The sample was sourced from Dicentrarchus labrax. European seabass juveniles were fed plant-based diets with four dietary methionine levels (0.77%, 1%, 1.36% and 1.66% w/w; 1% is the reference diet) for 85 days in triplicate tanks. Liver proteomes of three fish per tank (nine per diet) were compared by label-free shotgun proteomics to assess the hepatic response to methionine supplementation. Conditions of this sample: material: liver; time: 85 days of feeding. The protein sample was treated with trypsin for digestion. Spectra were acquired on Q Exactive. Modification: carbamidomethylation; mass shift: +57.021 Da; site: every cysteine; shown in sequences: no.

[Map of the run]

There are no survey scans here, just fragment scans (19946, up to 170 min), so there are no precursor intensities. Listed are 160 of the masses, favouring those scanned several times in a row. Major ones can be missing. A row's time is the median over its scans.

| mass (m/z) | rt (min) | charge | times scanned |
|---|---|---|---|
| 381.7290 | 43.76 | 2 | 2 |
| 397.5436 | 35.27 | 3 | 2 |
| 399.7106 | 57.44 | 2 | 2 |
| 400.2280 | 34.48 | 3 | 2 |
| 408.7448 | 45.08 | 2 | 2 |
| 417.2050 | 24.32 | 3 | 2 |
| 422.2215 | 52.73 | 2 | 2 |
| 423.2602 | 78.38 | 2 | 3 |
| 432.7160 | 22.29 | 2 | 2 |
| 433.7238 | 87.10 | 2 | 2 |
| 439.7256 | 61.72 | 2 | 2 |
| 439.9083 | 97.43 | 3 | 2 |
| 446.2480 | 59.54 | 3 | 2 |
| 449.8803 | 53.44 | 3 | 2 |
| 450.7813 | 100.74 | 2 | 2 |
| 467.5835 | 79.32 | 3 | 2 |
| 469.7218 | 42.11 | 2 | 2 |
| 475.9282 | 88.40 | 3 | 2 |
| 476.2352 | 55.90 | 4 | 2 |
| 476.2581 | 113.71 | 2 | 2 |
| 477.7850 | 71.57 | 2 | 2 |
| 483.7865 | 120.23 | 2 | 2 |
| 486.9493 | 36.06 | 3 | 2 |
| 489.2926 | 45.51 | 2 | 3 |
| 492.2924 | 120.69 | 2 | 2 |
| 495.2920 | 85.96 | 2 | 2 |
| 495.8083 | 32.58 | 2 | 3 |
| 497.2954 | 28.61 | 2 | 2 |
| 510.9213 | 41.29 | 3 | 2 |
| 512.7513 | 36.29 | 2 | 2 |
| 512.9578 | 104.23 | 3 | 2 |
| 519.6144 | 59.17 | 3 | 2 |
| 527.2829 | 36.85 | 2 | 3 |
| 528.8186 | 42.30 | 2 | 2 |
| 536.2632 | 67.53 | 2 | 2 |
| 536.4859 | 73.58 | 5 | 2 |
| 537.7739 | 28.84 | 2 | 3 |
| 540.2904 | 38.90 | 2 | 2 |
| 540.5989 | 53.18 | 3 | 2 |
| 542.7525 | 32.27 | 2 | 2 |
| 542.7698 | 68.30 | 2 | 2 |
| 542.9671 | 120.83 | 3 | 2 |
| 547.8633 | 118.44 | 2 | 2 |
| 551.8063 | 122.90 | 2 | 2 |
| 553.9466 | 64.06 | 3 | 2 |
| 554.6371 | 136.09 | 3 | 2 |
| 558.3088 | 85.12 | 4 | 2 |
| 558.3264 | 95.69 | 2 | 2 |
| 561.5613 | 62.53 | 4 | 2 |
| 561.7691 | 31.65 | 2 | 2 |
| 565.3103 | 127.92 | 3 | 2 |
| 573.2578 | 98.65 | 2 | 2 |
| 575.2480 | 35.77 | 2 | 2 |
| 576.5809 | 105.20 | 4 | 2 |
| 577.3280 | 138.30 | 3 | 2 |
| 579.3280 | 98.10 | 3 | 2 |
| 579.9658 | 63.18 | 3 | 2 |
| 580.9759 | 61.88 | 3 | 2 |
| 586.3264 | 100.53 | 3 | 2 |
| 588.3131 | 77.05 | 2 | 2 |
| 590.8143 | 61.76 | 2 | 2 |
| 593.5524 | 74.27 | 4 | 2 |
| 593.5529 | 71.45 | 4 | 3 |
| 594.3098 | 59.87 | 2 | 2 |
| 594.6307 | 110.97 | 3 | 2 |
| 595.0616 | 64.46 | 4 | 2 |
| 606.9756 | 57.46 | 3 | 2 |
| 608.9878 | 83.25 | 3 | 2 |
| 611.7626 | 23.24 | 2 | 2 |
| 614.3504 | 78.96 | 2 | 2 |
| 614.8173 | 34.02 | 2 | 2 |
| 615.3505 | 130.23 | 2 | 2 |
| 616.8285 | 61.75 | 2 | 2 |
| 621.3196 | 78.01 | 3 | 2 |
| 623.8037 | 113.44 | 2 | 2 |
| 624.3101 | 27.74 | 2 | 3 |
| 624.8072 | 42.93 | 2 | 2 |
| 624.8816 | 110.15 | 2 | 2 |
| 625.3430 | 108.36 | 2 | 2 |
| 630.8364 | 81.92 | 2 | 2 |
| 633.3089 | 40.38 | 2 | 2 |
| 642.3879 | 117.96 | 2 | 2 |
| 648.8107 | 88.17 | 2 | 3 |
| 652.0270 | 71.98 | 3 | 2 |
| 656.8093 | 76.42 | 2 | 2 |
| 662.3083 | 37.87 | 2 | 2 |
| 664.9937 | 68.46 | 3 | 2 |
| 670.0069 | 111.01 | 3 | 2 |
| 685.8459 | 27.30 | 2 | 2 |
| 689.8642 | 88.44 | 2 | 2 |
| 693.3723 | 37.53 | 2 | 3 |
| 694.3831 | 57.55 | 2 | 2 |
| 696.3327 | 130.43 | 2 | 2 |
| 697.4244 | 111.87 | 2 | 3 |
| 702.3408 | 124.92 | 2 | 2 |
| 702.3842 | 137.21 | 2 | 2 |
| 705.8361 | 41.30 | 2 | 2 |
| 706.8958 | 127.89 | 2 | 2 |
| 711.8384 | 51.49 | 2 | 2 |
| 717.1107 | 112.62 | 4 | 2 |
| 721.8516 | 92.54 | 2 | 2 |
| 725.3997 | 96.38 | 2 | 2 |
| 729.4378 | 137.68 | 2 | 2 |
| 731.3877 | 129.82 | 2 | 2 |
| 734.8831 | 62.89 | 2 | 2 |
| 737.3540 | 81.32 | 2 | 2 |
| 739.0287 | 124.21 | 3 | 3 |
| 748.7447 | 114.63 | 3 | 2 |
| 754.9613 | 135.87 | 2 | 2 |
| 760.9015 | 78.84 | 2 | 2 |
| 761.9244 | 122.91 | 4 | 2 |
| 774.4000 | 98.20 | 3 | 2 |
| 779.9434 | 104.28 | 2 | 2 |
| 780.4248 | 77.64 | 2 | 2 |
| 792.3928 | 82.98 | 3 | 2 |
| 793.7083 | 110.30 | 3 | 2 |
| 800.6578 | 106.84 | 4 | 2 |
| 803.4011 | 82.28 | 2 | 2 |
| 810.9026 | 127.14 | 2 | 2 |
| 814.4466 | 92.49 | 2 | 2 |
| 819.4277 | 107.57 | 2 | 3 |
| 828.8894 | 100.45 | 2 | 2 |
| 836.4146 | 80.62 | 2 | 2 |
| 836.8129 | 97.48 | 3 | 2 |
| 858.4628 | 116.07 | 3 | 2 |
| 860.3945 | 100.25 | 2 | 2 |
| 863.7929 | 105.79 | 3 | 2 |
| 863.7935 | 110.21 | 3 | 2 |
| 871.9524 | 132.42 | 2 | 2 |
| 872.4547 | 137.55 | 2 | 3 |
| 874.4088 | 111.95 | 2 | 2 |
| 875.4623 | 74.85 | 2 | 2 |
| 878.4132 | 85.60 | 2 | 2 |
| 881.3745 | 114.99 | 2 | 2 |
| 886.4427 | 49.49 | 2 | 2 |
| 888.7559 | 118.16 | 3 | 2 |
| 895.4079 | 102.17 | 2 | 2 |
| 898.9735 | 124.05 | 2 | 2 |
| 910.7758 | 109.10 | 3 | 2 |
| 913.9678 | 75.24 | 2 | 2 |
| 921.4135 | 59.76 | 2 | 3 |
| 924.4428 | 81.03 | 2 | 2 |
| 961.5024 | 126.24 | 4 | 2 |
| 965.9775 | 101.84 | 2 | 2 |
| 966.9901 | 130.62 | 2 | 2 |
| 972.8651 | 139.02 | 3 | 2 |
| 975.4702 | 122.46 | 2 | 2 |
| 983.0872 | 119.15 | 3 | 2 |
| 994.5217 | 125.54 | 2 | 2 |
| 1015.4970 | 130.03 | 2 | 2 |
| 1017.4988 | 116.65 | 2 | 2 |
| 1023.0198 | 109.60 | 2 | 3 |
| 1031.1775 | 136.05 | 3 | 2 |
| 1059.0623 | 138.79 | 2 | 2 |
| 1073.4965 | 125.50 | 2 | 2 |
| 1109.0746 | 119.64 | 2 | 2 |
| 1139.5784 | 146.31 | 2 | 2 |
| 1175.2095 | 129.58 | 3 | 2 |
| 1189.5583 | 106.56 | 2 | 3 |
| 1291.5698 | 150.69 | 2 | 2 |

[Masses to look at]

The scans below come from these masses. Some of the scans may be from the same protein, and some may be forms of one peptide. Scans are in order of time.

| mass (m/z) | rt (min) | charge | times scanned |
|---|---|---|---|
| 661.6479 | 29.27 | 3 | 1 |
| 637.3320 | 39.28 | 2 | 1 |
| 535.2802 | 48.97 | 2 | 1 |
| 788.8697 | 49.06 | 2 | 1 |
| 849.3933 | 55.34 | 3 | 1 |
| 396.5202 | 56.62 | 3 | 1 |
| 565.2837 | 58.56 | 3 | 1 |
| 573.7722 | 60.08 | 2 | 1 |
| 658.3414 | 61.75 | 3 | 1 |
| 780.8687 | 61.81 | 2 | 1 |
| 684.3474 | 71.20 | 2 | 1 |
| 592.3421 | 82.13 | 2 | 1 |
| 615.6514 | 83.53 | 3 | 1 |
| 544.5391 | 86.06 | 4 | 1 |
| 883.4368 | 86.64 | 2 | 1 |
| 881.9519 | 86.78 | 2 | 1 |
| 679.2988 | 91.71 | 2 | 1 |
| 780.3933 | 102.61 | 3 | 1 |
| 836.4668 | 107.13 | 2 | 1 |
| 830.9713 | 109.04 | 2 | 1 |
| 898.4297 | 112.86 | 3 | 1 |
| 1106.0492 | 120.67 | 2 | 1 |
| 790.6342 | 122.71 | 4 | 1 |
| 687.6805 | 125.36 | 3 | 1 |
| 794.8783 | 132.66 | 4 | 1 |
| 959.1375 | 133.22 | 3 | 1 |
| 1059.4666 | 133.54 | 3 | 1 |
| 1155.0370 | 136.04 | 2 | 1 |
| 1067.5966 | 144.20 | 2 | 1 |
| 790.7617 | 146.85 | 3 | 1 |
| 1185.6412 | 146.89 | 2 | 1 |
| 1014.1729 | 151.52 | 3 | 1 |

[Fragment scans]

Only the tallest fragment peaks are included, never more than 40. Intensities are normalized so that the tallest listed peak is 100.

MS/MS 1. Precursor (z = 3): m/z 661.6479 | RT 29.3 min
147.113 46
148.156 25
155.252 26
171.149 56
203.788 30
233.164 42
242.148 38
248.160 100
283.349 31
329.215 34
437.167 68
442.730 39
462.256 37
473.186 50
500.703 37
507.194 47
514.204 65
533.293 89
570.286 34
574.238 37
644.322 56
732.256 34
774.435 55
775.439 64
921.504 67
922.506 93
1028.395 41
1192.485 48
Sequence: QDNGHHSNATFIQADVTK, 0.90
Labelled peaks: 147.113 [y1] | 248.160 [y2] | 462.256 [y4] | 533.293 [y5] | 774.435 [y7] | 921.504 [y8] | 329.215 [y3-H2O] | 644.322 [y6-NH3] | 437.167 [b8-NH3++] | 1192.485 [b11-NH3] | 242.148 [internal-IQ]

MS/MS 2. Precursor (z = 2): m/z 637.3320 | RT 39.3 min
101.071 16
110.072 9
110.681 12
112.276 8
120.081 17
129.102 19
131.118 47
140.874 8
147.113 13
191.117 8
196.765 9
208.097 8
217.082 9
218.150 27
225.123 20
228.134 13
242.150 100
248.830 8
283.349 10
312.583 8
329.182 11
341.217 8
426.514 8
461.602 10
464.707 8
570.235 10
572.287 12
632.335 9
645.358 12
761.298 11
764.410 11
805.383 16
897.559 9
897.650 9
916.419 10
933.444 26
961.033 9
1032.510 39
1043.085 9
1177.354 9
Sequence: LQVQCANIEAK, 0.99
Labelled peaks: 147.113 [y1] | 218.150 [y2] | 645.358 [y6] | 805.383 [y7] | 933.444 [y8] | 1032.510 [y9] | 242.150 [b2] | 341.217 [b3] | 129.102 [y1-H2O] | 329.182 [y3-H2O] | 916.419 [y8-NH3] | 225.123 [b2-NH3] | 228.134 [internal-QV] | 101.071 [immonium Q]

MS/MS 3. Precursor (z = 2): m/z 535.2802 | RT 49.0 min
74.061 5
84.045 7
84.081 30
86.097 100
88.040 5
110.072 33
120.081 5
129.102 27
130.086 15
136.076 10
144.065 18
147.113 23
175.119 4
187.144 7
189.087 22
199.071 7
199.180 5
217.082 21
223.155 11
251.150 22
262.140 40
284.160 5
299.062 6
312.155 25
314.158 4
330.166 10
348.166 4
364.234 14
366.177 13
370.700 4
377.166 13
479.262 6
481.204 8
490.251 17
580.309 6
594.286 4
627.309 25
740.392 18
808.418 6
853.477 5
Sequence: DTILHIDDK, 0.99
Labelled peaks: 147.113 [y1] | 262.140 [y2] | 377.166 [y3] | 490.251 [y4] | 627.309 [y5] | 314.158 [y5++] | 740.392 [y6] | 370.700 [y6++] | 853.477 [y7] | 217.082 [b2] | 330.166 [b3] | 580.309 [b5] | 808.418 [b7] | 129.102 [y1-H2O] | 130.086 [y1-NH3] | 199.071 [b2-H2O] | 312.155 [b3-H2O] | 88.040 [a1] | 189.087 [a2] | 223.155 [internal-LH-CO] | 251.150 [internal-LH] | 364.234 [internal-ILH] | 366.177 [internal-HID] | 479.262 [internal-LHID] | 481.204 [internal-HIDD] | 74.061 [immonium T] | 84.081 [immonium K-NH3] | 86.097 [immonium L/I] | 110.072 [immonium H]

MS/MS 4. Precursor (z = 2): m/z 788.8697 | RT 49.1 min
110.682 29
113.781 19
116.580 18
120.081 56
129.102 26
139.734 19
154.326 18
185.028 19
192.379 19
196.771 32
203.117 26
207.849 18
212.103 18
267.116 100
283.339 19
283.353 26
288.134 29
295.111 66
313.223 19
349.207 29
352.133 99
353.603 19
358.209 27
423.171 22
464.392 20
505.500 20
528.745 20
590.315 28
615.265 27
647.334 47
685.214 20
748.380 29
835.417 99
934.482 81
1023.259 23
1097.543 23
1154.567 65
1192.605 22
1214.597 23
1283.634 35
Sequence: M(ox)FGAGYVSTGGPSTTK, 0.99
Labelled peaks: 349.207 [y3] | 590.315 [y6] | 647.334 [y7] | 748.380 [y8] | 835.417 [y9] | 934.482 [y10] | 1097.543 [y11] | 1154.567 [y12] | 295.111 [b2] | 352.133 [b3] | 423.171 [b4] | 129.102 [y1-H2O] | 288.134 [b3-CH4SO] | 267.116 [a2] | 212.103 [internal-GGP] | 120.081 [immonium F]

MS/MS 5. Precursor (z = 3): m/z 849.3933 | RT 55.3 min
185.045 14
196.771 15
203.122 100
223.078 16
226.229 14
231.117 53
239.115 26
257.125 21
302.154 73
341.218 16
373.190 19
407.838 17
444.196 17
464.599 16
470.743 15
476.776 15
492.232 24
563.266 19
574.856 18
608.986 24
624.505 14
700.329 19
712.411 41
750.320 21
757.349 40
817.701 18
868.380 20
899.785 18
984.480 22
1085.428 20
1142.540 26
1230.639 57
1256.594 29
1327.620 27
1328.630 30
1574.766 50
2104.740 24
Sequence: MVAAATSNLCEAANASVQGHASEEK, 0.90
Labelled peaks: 492.232 [y4] | 563.266 [y5] | 700.329 [y6] | 757.349 [y7] | 984.480 [y9] | 1142.540 [y11] | 1256.594 [y12] | 1327.620 [y13] | 231.117 [b2] | 302.154 [b3] | 373.190 [b4] | 868.380 [y8-NH3] | 203.122 [a2] | 257.125 [internal-AAN] | 1328.630 [y13 13C]

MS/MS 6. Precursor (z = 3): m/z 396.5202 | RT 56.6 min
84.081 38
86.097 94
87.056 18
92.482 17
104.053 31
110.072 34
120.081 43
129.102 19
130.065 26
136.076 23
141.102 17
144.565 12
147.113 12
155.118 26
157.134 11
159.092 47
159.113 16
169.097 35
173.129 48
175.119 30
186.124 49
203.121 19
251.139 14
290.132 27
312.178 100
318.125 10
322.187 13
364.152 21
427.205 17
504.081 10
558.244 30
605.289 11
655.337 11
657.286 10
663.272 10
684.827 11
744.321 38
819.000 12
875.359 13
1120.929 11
Sequence: NVVMWMDHR, 0.99
Labelled peaks: 175.119 [y1] | 312.178 [y2] | 427.205 [y3] | 558.244 [y4] | 744.321 [y5] | 875.359 [y6] | 364.152 [y5-NH3++] | 87.056 [a1] | 186.124 [a2] | 290.132 [internal-MW-CO] | 318.125 [internal-MW] | 104.053 [immonium M] | 110.072 [immonium H] | 159.092 [immonium W]

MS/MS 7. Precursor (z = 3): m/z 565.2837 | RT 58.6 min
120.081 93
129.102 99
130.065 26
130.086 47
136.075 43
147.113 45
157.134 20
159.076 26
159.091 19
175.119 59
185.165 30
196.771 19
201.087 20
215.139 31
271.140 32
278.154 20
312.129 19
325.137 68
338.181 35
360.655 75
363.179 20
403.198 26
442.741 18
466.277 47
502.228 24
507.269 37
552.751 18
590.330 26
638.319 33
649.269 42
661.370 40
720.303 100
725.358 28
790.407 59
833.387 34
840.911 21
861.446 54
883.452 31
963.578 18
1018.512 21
Sequence: ASHTHDAIAEAAQLMK, 0.99
Labelled peaks: 147.113 [y1] | 278.154 [y2] | 590.330 [y5] | 661.370 [y6] | 790.407 [y7] | 861.446 [y8] | 159.076 [b2] | 649.269 [b6] | 325.137 [b6++] | 720.303 [b7] | 360.655 [b7++] | 833.387 [b8] | 552.751 [b11++] | 129.102 [y1-H2O] | 130.086 [y1-NH3] | 201.087 [internal-AE] | 271.140 [internal-AAQ]

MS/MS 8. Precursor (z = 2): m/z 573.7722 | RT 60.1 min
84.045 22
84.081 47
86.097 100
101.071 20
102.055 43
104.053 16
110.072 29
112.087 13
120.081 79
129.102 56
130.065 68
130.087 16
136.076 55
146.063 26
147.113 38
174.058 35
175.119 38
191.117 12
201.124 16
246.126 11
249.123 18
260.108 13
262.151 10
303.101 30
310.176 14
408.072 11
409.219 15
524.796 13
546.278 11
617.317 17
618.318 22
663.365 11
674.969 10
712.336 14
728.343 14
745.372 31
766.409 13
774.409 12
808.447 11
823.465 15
Sequence: (ac)-MEVQAHFSR, 0.99
Labelled peaks: 175.119 [y1] | 262.151 [y2] | 409.219 [y3] | 546.278 [y4] | 617.317 [y5] | 745.372 [y6] | 174.058 [b1] | 303.101 [b2] | 728.343 [y6-NH3] | 146.063 [a1] | 84.045 [immonium E-H2O] | 101.071 [immonium Q] | 102.055 [immonium E] | 104.053 [immonium M] | 110.072 [immonium H] | 112.087 [immonium R-NH3] | 120.081 [immonium F]

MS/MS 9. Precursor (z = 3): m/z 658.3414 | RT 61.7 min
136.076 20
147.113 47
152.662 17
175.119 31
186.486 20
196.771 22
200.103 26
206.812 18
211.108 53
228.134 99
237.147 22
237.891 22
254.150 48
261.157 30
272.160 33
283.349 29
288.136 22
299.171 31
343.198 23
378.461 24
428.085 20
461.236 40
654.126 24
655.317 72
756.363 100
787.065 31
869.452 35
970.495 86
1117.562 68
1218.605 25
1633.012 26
Sequence: VQASLAANTFTITGHAENK, 0.99
Labelled peaks: 147.113 [y1] | 261.157 [y2] | 461.236 [y4] | 655.317 [y6] | 756.363 [y7] | 869.452 [y8] | 970.495 [y9] | 1117.562 [y10] | 1218.605 [y11] | 228.134 [b2] | 299.171 [b3] | 211.108 [b2-NH3] | 200.103 [internal-QA] | 254.150 [internal-ASL-H2O] | 272.160 [internal-ASL] | 343.198 [internal-ASLA]

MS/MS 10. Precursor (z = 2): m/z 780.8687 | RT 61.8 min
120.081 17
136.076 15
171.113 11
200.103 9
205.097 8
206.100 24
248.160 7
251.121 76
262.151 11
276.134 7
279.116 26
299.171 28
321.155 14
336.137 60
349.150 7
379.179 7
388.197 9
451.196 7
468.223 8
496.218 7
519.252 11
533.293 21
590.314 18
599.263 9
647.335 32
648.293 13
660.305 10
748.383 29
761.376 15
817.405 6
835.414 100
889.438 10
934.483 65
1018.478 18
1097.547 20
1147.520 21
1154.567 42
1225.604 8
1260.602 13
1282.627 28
Against scan 4, the neutral mass is about 16.00 Da lighter. Recurring here: scan 4's y6, y7, y8, y9, y10, y11 and y12. Moved by the same mass: scan 4's b2 to 279.116, b3 to 336.137.
Sequence: MFGAGYVSTGGPSTTK, 0.99
Labelled peaks: 248.160 [y2] | 533.293 [y5] | 590.314 [y6] | 647.335 [y7] | 748.383 [y8] | 835.414 [y9] | 934.483 [y10] | 1097.547 [y11] | 1154.567 [y12] | 1225.604 [y13] | 1282.627 [y14] | 279.116 [b2] | 336.137 [b3] | 817.405 [y9-H2O] | 251.121 [a2] | 205.097 [internal-FG] | 276.134 [internal-FGA] | 349.150 [internal-GAGY] | 120.081 [immonium F] | 136.076 [immonium Y]

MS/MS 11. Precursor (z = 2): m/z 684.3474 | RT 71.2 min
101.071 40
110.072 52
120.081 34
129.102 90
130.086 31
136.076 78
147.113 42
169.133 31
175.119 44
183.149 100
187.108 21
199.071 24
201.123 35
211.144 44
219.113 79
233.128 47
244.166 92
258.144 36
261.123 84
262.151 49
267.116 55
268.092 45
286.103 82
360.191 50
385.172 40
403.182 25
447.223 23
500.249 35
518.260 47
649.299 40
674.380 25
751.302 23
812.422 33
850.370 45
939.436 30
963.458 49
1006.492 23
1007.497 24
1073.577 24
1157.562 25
Sequence: YMEQSNLLLEK, 0.60
Labelled peaks: 147.113 [y1] | 1073.577 [y9] | 129.102 [y1-H2O] | 130.086 [y1-NH3] | 258.144 [y2-H2O] | 267.116 [a2] | 101.071 [immonium Q] | 136.076 [immonium Y]

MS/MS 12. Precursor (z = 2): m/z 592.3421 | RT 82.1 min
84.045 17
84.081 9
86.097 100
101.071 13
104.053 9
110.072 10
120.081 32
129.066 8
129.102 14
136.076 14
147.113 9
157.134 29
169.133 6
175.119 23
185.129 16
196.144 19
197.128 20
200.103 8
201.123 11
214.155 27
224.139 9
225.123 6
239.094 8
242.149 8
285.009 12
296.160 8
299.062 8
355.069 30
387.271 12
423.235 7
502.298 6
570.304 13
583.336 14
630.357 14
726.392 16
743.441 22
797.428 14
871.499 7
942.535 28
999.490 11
Sequence: QIAQLQDLVR, 0.99
Labelled peaks: 175.119 [y1] | 387.271 [y3] | 502.298 [y4] | 630.357 [y5] | 743.441 [y6] | 871.499 [y7] | 942.535 [y8] | 242.149 [b2] | 224.139 [b2-H2O] | 225.123 [b2-NH3] | 296.160 [b3-NH3] | 423.235 [b4-H2O] | 101.071 [a1] | 214.155 [a2] | 583.336 [precursor-H2O++] | 200.103 [internal-AQ] | 84.045 [immonium Q-NH3] | 86.097 [immonium L/I]
Looks chimeric with: LASDAGVFFTR, charge 2, m/z 592.31; its peaks: 185.129 [b2] | 570.304 [y4] | 726.392 [y6] | 797.428 [y7] | 999.490 [y9]

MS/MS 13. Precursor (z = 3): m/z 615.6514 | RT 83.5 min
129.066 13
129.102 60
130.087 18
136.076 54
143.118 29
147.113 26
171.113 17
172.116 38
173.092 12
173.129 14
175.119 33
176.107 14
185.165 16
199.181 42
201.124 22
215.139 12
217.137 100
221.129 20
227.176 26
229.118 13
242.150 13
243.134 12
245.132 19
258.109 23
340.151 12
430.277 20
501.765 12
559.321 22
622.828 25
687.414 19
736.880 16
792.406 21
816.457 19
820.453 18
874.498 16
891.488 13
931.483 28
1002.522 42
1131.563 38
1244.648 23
Sequence: MLQEVLEADEKEAALR, 0.99
Labelled peaks: 175.119 [y1] | 430.277 [y4] | 559.321 [y5] | 687.414 [y6] | 816.457 [y7] | 931.483 [y8] | 1002.522 [y9] | 501.765 [y9++] | 1131.563 [y10] | 1244.648 [y11] | 622.828 [y11++] | 736.880 [y13++] | 245.132 [b2] | 792.406 [y14-NH3++] | 217.137 [a2] | 201.124 [internal-EV-CO] | 215.139 [internal-LE-CO] | 229.118 [internal-EV] | 242.150 [internal-LQ] | 243.134 [internal-LE] | 258.109 [internal-QE]

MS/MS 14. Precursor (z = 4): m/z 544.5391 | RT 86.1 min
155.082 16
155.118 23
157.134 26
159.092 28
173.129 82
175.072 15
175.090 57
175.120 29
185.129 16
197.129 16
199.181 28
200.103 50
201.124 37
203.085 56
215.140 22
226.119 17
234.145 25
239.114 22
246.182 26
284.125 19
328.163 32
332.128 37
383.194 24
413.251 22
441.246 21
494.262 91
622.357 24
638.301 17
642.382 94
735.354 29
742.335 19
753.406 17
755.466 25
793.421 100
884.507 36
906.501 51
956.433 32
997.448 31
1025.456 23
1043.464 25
Sequence: LSSSITHEVDSILGNKPYSK, 0.90
Labelled peaks: 234.145 [y2] | 494.262 [y4] | 622.357 [y5] | 793.421 [y7] | 906.501 [y8] | 201.124 [b2] | 173.129 [a2] | 413.251 [internal-LGNK]

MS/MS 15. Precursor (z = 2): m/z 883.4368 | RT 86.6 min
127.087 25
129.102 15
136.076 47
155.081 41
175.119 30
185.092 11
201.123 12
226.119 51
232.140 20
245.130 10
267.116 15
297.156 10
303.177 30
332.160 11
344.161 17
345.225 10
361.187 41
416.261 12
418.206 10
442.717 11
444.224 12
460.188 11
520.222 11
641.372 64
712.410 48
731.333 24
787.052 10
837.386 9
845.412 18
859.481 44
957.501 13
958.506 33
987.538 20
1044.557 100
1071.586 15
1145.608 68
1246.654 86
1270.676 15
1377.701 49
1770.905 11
Sequence: GPAYMTTGQFAPQALGR, 0.99
Labelled peaks: 175.119 [y1] | 232.140 [y2] | 345.225 [y3] | 416.261 [y4] | 641.372 [y6] | 712.410 [y7] | 859.481 [y8] | 987.538 [y9] | 1044.557 [y10] | 1145.608 [y11] | 1246.654 [y12] | 1377.701 [y13] | 155.081 [b2] | 226.119 [b3] | 520.222 [b5] | 127.087 [a2] | 297.156 [internal-APQ] | 332.160 [internal-PAY] | 444.224 [internal-QFAP] | 136.076 [immonium Y]

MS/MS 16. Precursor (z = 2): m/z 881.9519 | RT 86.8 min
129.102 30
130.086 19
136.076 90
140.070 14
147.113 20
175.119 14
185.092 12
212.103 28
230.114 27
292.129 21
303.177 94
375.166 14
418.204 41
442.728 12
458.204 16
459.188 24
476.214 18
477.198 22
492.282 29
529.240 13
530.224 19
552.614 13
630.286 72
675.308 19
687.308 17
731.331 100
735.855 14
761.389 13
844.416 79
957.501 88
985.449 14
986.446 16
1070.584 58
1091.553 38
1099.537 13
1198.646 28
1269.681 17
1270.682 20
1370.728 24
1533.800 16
Sequence: QTYTAQLLITPDDQR, 0.99
Labelled peaks: 175.119 [y1] | 303.177 [y2] | 418.204 [y3] | 630.286 [y5] | 731.331 [y6] | 844.416 [y7] | 957.501 [y8] | 1070.584 [y9] | 1198.646 [y10] | 1269.681 [y11] | 1370.728 [y12] | 1533.800 [y13] | 230.114 [b2] | 212.103 [b2-H2O] | 375.166 [b3-H2O] | 476.214 [b4-H2O] | 477.198 [b4-NH3] | 675.308 [b6-H2O] | 136.076 [immonium Y] | 1270.682 [y11 13C]

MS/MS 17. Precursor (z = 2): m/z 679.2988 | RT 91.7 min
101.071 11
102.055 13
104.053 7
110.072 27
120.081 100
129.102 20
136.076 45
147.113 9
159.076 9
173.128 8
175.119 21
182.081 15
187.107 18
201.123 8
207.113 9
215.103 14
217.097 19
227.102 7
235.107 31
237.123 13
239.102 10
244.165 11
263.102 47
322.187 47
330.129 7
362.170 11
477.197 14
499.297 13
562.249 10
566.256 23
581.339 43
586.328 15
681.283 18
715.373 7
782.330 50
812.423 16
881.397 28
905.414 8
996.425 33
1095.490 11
Sequence: FDVDVTDEDFR, 0.99
Labelled peaks: 175.119 [y1] | 322.187 [y2] | 566.256 [y4] | 681.283 [y5] | 782.330 [y6] | 881.397 [y7] | 996.425 [y8] | 1095.490 [y9] | 263.102 [b2] | 362.170 [b3] | 477.197 [b4] | 235.107 [a2] | 173.128 [internal-VT-CO] | 187.107 [internal-DV-CO] | 201.123 [internal-VT] | 215.103 [internal-DV] | 330.129 [internal-DVD] | 102.055 [immonium E] | 120.081 [immonium F]

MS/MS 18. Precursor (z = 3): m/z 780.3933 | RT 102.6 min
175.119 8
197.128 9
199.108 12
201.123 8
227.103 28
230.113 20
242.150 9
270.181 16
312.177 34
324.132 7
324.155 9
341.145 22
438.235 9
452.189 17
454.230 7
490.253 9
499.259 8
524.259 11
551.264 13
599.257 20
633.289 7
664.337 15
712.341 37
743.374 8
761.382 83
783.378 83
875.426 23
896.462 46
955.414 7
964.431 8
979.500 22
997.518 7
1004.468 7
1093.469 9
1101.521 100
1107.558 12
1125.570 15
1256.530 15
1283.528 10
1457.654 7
Sequence: DAHQFLAITQIPENPPEYQK, 0.99
Labelled peaks: 438.235 [y3] | 761.382 [y6] | 875.426 [y7] | 1004.468 [y8] | 1101.521 [y9] | 551.264 [y9++] | 324.132 [b3] | 452.189 [b4] | 599.257 [b5] | 712.341 [b6] | 783.378 [b7] | 896.462 [b8] | 997.518 [b9] | 499.259 [b9++] | 1125.570 [b10] | 324.155 [y5-NH3++] | 743.374 [y6-H2O] | 979.500 [b9-H2O] | 490.253 [b9-H2O++] | 1107.558 [b10-H2O] | 199.108 [internal-PE-CO] | 227.103 [internal-PE] | 230.113 [internal-TQ] | 242.150 [internal-QI] | 341.145 [internal-PEN] | 454.230 [internal-IPEN]

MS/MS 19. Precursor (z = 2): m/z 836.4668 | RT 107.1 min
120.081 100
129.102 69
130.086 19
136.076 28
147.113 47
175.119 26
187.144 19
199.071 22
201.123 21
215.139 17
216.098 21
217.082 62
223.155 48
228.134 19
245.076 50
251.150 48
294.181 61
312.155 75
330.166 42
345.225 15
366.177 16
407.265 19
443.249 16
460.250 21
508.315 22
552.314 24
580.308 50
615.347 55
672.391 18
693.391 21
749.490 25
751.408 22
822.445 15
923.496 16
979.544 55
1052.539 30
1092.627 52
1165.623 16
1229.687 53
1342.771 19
Relative to scan 3, the neutral mass is about 602.37 Da heavier. Shared peaks include scan 3's b2, b3, b5 and y1. Shifted by that mass, divided by the ion's charge: scan 3's y3 to 979.544 (y8 here), y4 to 1092.627 (y9 here), y5 to 1229.687 (y10 here), y5++ to 615.347 (y10++ here), y6 to 1342.771 (y11 here).
Sequence: DTILHIDDKLTLFK, 0.99
Labelled peaks: 147.113 [y1] | 294.181 [y2] | 407.265 [y3] | 508.315 [y4] | 749.490 [y6] | 979.544 [y8] | 1092.627 [y9] | 1229.687 [y10] | 615.347 [y10++] | 1342.771 [y11] | 217.082 [b2] | 330.166 [b3] | 443.249 [b4] | 580.308 [b5] | 693.391 [b6] | 129.102 [y1-H2O] | 130.086 [y1-NH3] | 199.071 [b2-H2O] | 312.155 [b3-H2O] | 552.314 [a5] | 187.144 [internal-TI-CO] | 215.139 [internal-TI] | 223.155 [internal-LH-CO] | 251.150 [internal-LH] | 366.177 [internal-HID] | 120.081 [immonium F]
Looks chimeric with: DEFTNTCAADSEIETAYKDVAR, charge 3, m/z 836.04; its peaks: 175.119 [y1] | 245.076 [b2] | 345.225 [y3] | 460.250 [y4] | 751.408 [y6] | 822.445 [y7] | 923.496 [y8] | 1052.539 [y9] | 1165.623 [y10]

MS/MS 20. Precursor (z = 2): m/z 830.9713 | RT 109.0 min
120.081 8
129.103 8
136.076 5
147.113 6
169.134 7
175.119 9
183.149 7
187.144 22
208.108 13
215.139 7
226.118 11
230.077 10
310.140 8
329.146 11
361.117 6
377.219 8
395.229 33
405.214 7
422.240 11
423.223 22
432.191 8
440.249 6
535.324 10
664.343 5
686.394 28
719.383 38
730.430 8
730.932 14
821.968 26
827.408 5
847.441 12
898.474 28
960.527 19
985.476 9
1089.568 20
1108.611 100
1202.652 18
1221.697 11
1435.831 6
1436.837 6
Sequence: QPTIIPIPDGNVAIGR, 0.90
Labelled peaks: 175.119 [y1] | 686.394 [y7] | 898.474 [y9] | 1108.611 [y11] | 1221.697 [y12] | 1435.831 [y14] | 226.118 [b2] | 440.249 [b4] | 208.108 [b2-H2O] | 310.140 [b3-NH3] | 422.240 [b4-H2O] | 423.223 [b4-NH3] | 535.324 [b5-H2O] | 821.968 [precursor-H2O++] | 187.144 [internal-TI-CO] | 215.139 [internal-TI] | 1436.837 [y14 13C]

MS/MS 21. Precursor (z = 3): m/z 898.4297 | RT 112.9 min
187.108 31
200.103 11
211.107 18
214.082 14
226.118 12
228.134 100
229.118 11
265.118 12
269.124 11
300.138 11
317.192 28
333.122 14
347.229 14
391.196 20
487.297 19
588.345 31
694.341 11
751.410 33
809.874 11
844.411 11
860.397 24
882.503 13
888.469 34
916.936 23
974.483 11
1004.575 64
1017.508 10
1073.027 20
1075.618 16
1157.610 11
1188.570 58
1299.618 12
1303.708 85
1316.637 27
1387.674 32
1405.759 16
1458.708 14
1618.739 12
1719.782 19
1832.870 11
Sequence: SVGSSMAQLLTCAAQGNEHYTGIAAR, 0.99
Labelled peaks: 317.192 [y3] | 487.297 [y5] | 588.345 [y6] | 751.410 [y7] | 888.469 [y8] | 1017.508 [y9] | 1188.570 [y11] | 1316.637 [y12] | 1387.674 [y13] | 694.341 [y13++] | 1458.708 [y14] | 1618.739 [y15] | 809.874 [y15++] | 1719.782 [y16] | 860.397 [y16++] | 1832.870 [y17] | 916.936 [y17++] | 1073.027 [y20++] | 187.108 [b2] | 1299.618 [y12-NH3] | 226.118 [b3-H2O] | 200.103 [internal-AQ] | 265.118 [internal-YT] | 333.122 [internal-TCA]
Looks chimeric with: VQYTPMAPGNYLISIK, charge 2, m/z 897.98; its peaks: 228.134 [b2] | 347.229 [y3] | 391.196 [b3] | 1004.575 [y9] | 1075.618 [y10] | 1303.708 [y12]

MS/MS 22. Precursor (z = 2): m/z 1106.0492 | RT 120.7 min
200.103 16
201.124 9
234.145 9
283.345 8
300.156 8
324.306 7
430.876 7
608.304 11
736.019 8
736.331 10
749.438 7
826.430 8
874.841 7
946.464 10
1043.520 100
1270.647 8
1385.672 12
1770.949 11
Sequence: AQIDLGEVDNLPPLGQDMASK, 0.90
Labelled peaks: 234.145 [y2] | 736.331 [y7] | 946.464 [y9] | 1043.520 [y10] | 1270.647 [y12] | 1385.672 [y13] | 200.103 [b2] | 826.430 [b8] | 300.156 [internal-LGE] | 608.304 [internal-PPLGQD]

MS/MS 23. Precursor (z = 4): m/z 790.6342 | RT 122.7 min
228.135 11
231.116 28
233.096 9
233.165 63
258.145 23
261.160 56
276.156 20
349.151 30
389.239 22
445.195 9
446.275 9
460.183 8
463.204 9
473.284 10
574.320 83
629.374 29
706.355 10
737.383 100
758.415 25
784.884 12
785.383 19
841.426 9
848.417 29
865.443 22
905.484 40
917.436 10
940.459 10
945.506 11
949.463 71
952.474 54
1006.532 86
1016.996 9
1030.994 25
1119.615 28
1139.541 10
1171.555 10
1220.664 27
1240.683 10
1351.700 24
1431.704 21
Sequence: IFVGGLKDDIEEDHLTDYFSQYGQIEK, 0.99
Labelled peaks: 276.156 [y2] | 389.239 [y3] | 574.320 [y5] | 737.383 [y6] | 865.443 [y7] | 952.474 [y8] | 261.160 [b2] | 945.506 [b9] | 1431.704 [b13] | 784.884 [b14++] | 841.426 [b15++] | 949.463 [b17++] | 1030.994 [b18++] | 258.145 [y2-H2O] | 848.417 [y7-NH3] | 940.459 [b17-H2O++] | 1139.541 [b20-NH3++] | 233.165 [a2] | 228.135 [internal-GGL] | 349.151 [internal-QYG] | 785.383 [b14++ 13C]

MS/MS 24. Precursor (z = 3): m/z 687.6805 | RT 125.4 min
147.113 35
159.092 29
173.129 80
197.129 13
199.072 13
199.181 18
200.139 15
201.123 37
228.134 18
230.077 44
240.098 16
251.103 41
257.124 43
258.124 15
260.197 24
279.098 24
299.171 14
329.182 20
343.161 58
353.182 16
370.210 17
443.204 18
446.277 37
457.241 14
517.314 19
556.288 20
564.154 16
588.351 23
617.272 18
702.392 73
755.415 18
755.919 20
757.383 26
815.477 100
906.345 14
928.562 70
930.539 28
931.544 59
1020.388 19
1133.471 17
Sequence: TVQQCCENILLNAAWLK, 0.99
Labelled peaks: 147.113 [y1] | 260.197 [y2] | 446.277 [y3] | 517.314 [y4] | 588.351 [y5] | 702.392 [y6] | 815.477 [y7] | 928.562 [y8] | 201.123 [b2] | 329.182 [b3] | 457.241 [b4] | 617.272 [b5] | 906.345 [b7] | 1020.388 [b8] | 1133.471 [b9] | 173.129 [a2] | 200.139 [internal-VQ-CO] | 228.134 [internal-VQ] | 257.124 [internal-QQ] | 258.124 [internal-AW] | 299.171 [internal-LNA] | 370.210 [internal-LNAA] | 443.204 [internal-NAAW] | 564.154 [internal-CCEN] | 159.092 [immonium W]

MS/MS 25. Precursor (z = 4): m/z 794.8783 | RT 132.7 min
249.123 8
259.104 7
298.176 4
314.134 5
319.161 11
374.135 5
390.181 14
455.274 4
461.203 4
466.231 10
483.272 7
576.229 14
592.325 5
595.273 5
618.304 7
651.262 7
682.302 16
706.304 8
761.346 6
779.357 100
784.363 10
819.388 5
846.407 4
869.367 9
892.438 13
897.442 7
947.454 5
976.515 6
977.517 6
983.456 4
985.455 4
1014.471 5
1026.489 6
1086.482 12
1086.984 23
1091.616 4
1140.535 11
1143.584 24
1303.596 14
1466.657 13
Sequence: VFVHGDELENYYKEFDADILPSEFDGK, 0.90
Labelled peaks: 319.161 [y3] | 466.231 [y4] | 595.273 [y5] | 682.302 [y6] | 779.357 [y7] | 390.181 [y7++] | 892.438 [y8] | 483.272 [b4] | 784.363 [b7] | 897.442 [b8] | 1026.489 [b9] | 1140.535 [b10] | 1303.596 [b11] | 1466.657 [b12] | 1086.482 [b18++] | 761.346 [y7-H2O] | 455.274 [a4] | 298.176 [internal-LPS] | 314.134 [internal-PSE] | 461.203 [internal-PSEF] | 576.229 [internal-PSEFD] | 1086.984 [b18++ 13C]

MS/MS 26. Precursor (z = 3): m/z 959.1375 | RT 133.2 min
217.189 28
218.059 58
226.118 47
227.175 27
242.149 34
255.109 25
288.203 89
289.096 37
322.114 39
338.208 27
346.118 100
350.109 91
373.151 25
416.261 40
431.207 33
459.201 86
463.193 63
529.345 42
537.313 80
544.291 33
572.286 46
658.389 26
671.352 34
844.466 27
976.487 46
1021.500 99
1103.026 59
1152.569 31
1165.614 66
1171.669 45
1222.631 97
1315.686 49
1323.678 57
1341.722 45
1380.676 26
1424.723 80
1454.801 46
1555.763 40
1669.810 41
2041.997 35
Sequence: GCQLLVYPGAFNMTTGPAH(ox)WELLQR, 0.65; else GCQLLVYPGAFNMTTGP(ox)AHWELLQR, 0.30
Labelled peaks under the best match: 416.261 [y3] | 529.345 [y4] | 658.389 [y5] | 844.466 [y6] | 1165.614 [y9] | 1222.631 [y10] | 1323.678 [y11] | 1424.723 [y12] | 1555.763 [y13] | 1669.810 [y14] | 2041.997 [y18] | 1021.500 [y18++] | 1103.026 [y19++] | 1152.569 [y20++] | 218.059 [b2] | 346.118 [b3] | 459.201 [b4] | 572.286 [b5] | 671.352 [b6] | 431.207 [a4] | 544.291 [a5] | 226.118 [internal-PGA] | 227.175 [internal-LL] | 242.149 [internal-QL] | 289.096 [internal-CQ]

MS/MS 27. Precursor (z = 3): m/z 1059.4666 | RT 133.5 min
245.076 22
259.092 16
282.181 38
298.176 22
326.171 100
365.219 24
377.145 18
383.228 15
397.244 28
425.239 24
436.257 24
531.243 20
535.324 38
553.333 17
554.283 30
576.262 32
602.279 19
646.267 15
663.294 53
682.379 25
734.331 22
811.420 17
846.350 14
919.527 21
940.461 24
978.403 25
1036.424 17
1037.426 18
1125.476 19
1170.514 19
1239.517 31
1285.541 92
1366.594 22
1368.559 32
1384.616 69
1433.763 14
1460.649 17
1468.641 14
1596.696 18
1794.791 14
Sequence: APIATVEEEDDDVPDLVENFDEASKDEAN, 0.98
Labelled peaks: 576.262 [y5] | 663.294 [y6] | 734.331 [y7] | 978.403 [y9] | 1125.476 [y10] | 1239.517 [y11] | 1368.559 [y12] | 282.181 [b3] | 553.333 [b6] | 682.379 [b7] | 811.420 [b8] | 940.461 [b9] | 1170.514 [b11] | 1285.541 [b12] | 1384.616 [b13] | 1596.696 [b15] | 646.267 [y6-NH3] | 846.350 [y8-NH3] | 436.257 [b5-H2O] | 535.324 [b6-H2O] | 1366.594 [b13-H2O] | 245.076 [internal-ED] | 259.092 [internal-EE] | 326.171 [internal-PDL] | 377.145 [internal-NFD] | 383.228 [internal-PIAT] | 425.239 [internal-VPDL] | 554.283 [internal-PDLVE]

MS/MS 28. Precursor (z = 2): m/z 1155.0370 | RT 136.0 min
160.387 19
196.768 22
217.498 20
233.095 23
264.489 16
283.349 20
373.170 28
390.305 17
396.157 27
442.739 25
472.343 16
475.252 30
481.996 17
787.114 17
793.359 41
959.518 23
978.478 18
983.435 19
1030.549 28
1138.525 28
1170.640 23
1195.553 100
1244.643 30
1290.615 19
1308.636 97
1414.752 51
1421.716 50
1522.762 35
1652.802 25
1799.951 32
Sequence: GDVEEQETLLGTLMSEEETAK, 0.90
Labelled peaks: 793.359 [y7] | 1138.525 [y10] | 1195.553 [y11] | 1308.636 [y12] | 1421.716 [y13] | 1522.762 [y14] | 1290.615 [y12-H2O] | 983.435 [b9-H2O]

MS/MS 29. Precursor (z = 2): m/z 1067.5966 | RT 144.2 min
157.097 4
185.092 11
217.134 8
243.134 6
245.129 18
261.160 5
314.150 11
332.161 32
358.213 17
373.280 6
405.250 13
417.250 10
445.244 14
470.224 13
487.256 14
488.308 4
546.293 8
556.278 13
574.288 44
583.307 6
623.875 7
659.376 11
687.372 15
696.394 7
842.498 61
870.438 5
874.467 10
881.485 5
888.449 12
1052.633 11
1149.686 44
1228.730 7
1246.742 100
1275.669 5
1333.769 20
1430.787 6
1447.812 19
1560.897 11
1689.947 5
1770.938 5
Sequence: SPFLEINSPPPIPSGLDLLK, 0.99
Labelled peaks: 373.280 [y3] | 488.308 [y4] | 842.498 [y8] | 1052.633 [y10] | 1149.686 [y11] | 1246.742 [y12] | 623.875 [y12++] | 1333.769 [y13] | 1447.812 [y14] | 1560.897 [y15] | 1689.947 [y16] | 185.092 [b2] | 332.161 [b3] | 445.244 [b4] | 574.288 [b5] | 687.372 [b6] | 888.449 [b8] | 1228.730 [y12-H2O] | 1430.787 [y14-NH3] | 314.150 [b3-H2O] | 556.278 [b5-H2O] | 870.438 [b8-H2O] | 1275.669 [b12-NH3] | 157.097 [a2] | 417.250 [a4] | 546.293 [a5] | 659.376 [a6] | 217.134 [internal-PF-CO] | 243.134 [internal-LE] | 245.129 [internal-PF] | 261.160 [internal-FL] | 358.213 [internal-PFL] | 405.250 [internal-PPPI] | 470.224 [internal-PSGLD] | 487.256 [internal-PFLE] | 583.307 [internal-PSGLDL]

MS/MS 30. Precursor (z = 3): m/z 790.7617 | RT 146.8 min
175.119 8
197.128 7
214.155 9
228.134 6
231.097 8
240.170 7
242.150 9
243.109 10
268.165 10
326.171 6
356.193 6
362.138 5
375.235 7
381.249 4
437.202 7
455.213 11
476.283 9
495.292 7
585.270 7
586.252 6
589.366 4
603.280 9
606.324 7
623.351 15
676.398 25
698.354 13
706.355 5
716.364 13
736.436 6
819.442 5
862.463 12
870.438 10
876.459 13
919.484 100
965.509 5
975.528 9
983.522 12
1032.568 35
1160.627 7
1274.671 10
Sequence: QLTEMLPGILNQLGADSLTSLR, 0.99
Labelled peaks: 175.119 [y1] | 375.235 [y3] | 476.283 [y4] | 589.366 [y5] | 676.398 [y6] | 862.463 [y8] | 919.484 [y9] | 1032.568 [y10] | 1160.627 [y11] | 1274.671 [y12] | 242.150 [b2] | 603.280 [b5] | 716.364 [b6] | 870.438 [b8] | 983.522 [b9] | 819.442 [y16-NH3++] | 326.171 [b3-NH3] | 455.213 [b4-NH3] | 585.270 [b5-H2O] | 586.252 [b5-NH3] | 698.354 [b6-H2O] | 965.509 [b9-H2O] | 214.155 [a2] | 228.134 [internal-LN] | 231.097 [internal-TE] | 243.109 [internal-NQ] | 268.165 [internal-LPG] | 356.193 [internal-LNQ] | 362.138 [internal-TEM] | 381.249 [internal-LPGI] | 495.292 [internal-PGILN] | 623.351 [internal-PGILNQ]

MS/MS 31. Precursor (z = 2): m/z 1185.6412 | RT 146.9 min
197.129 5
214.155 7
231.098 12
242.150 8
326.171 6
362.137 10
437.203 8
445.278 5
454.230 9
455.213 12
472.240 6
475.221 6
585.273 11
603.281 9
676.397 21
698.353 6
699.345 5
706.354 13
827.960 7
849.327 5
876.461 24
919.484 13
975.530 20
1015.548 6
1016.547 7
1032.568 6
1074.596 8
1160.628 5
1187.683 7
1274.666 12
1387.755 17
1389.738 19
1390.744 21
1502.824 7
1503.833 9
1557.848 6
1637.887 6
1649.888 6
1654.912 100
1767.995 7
Same neutral mass as scan 30, in a different charge state and at about the same time. Recurring here: that scan's b2, b5, y6, y9, y10, y11 and y12.
Sequence: QLTEMLPGILNQLGADSLTSLR, 0.99
Labelled peaks: 676.397 [y6] | 919.484 [y9] | 1032.568 [y10] | 1160.628 [y11] | 1274.666 [y12] | 1387.755 [y13] | 1557.848 [y15] | 1654.912 [y16] | 827.960 [y16++] | 1767.995 [y17] | 242.150 [b2] | 472.240 [b4] | 603.281 [b5] | 1015.548 [y10-NH3] | 1637.887 [y16-NH3] | 326.171 [b3-NH3] | 454.230 [b4-H2O] | 455.213 [b4-NH3] | 585.273 [b5-H2O] | 698.353 [b6-H2O] | 699.345 [b6-NH3] | 214.155 [a2] | 231.098 [internal-TE] | 362.137 [internal-TEM] | 475.221 [internal-LTEM] | 1016.547 [y10-NH3 13C]

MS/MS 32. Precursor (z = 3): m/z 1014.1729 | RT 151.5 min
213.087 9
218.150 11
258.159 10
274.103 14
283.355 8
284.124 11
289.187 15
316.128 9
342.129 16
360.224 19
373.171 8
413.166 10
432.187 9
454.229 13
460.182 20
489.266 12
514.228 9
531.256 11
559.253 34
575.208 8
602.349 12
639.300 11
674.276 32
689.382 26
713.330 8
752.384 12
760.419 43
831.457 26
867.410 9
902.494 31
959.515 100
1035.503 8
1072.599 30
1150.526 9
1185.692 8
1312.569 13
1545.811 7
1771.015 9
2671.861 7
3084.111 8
Sequence: GSEWVDPEDPTVIAETELLGAAASIEAAAK, 0.99
Labelled peaks: 218.150 [y2] | 289.187 [y3] | 360.224 [y4] | 489.266 [y5] | 602.349 [y6] | 689.382 [y7] | 760.419 [y8] | 831.457 [y9] | 902.494 [y10] | 959.515 [y11] | 1072.599 [y12] | 1185.692 [y13] | 274.103 [b3] | 460.182 [b4] | 559.253 [b5] | 674.276 [b6] | 1312.569 [b12] | 432.187 [a4] | 531.256 [a5] | 213.087 [internal-DP] | 316.128 [internal-EW] | 342.129 [internal-DPE] | 639.300 [internal-PEDPTV]

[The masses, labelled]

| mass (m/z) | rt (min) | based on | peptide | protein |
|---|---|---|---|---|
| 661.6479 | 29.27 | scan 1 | QDNGHHSNATFIQADVTK | pmt |
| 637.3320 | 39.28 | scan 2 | LQVQCANIEAK | nap1l4a |
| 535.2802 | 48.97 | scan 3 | DTILHIDDK | pmt |
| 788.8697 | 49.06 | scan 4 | M(ox)FGAGYVSTGGPSTTK | pmt |
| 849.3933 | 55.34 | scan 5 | MVAAATSNLCEAANASVQGHASEEK | tln2a |
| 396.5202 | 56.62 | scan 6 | NVVMWMDHR | fggy |
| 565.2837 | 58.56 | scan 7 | ASHTHDAIAEAAQLMK | tln2a |
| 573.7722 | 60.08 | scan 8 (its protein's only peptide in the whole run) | (ac)-MEVQAHFSR | mapk13 (rests on one peptide) |
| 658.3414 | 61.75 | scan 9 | VQASLAANTFTITGHAENK | a variant or close relative of BTF3 |
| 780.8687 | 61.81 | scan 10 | MFGAGYVSTGGPSTTK | pmt |
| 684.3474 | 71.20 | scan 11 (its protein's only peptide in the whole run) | YMEQSNLLLEK (uncertain) | fkbp15b, if the peptide is right (rests on one peptide) |
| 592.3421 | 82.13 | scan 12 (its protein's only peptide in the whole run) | QIAQLQDLVR | stx5a (rests on one peptide) |
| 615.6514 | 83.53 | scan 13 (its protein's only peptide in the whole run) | MLQEVLEADEKEAALR | pdlim2 (rests on one peptide) |
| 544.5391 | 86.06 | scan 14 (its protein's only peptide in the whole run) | LSSSITHEVDSILGNKPYSK | kcnab2a (rests on one peptide) |
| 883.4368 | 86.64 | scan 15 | GPAYMTTGQFAPQALGR | xrn2 |
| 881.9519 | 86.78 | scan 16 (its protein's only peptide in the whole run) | QTYTAQLLITPDDQR | Protein odr-4 homolog (A0A8C4E7R0) (rests on one peptide) |
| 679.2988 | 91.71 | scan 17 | FDVDVTDEDFR | xrn2 |
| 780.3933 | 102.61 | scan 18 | DAHQFLAITQIPENPPEYQK | lss |
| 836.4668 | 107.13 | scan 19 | DTILHIDDKLTLFK | pmt |
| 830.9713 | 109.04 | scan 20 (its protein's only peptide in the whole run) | QPTIIPIPDGNVAIGR | Metalloendopeptidase (A0A8C4HRP6) (rests on one peptide) |
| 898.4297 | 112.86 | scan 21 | SVGSSMAQLLTCAAQGNEHYTGIAAR | tln2a |
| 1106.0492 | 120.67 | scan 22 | AQIDLGEVDNLPPLGQDMASK | tln2a |
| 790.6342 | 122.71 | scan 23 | IFVGGLKDDIEEDHLTDYFSQYGQIEK | RRM domain-containing protein (A0A8C4DCM2) |
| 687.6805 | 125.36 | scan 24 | TVQQCCENILLNAAWLK | npepps |
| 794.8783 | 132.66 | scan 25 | VFVHGDELENYYKEFDADILPSEFDGK | rlbp1b |
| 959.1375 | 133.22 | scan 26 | GCQLLVYPGAFNMTTGPAH(ox)WELLQR (site uncertain) | omega-amidase (A0A8P4GG50) |
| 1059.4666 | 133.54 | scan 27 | APIATVEEEDDDVPDLVENFDEASKDEAN | BTF3 |
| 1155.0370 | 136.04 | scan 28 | GDVEEQETLLGTLMSEEETAK | RAD50 homolog, double strand break repair protein (A0A8C4E4H1) |
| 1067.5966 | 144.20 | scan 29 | SPFLEINSPPPIPSGLDLLK | SULT1C1 |
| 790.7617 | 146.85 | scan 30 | QLTEMLPGILNQLGADSLTSLR | BTF3 |
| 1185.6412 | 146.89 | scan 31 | QLTEMLPGILNQLGADSLTSLR | BTF3 |
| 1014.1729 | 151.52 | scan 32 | GSEWVDPEDPTVIAETELLGAAASIEAAAK | tln2a |

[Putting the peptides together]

- Scans 1, 3, 4, 10 and 19: 4 peptides of phosphoethanolamine N-methyltransferase (pmt, A0A8C4F0C1). These scans cover residues 93-110, 261-276 and 361-374 of its 496 residues.
- Scans 5, 7, 21, 22 and 32: 5 peptides of Talin 2a (tln2a, A0A8C4IQ23). These scans cover residues 532-552, 1119-1144, 1810-1825, 2313-2342 and 2420-2444 of its 2562 residues.
- Scans 9, 27, 30 and 31: 3 peptides of Transcription factor BTF3 (BTF3, A0A8C4H8W9) or of its close relatives.
- Scans 15 and 17: 2 peptides of 5'-3' exoribonuclease (xrn2, A0A8C4FAW2). These scans cover residues 431-447 and 536-546 of its 971 residues.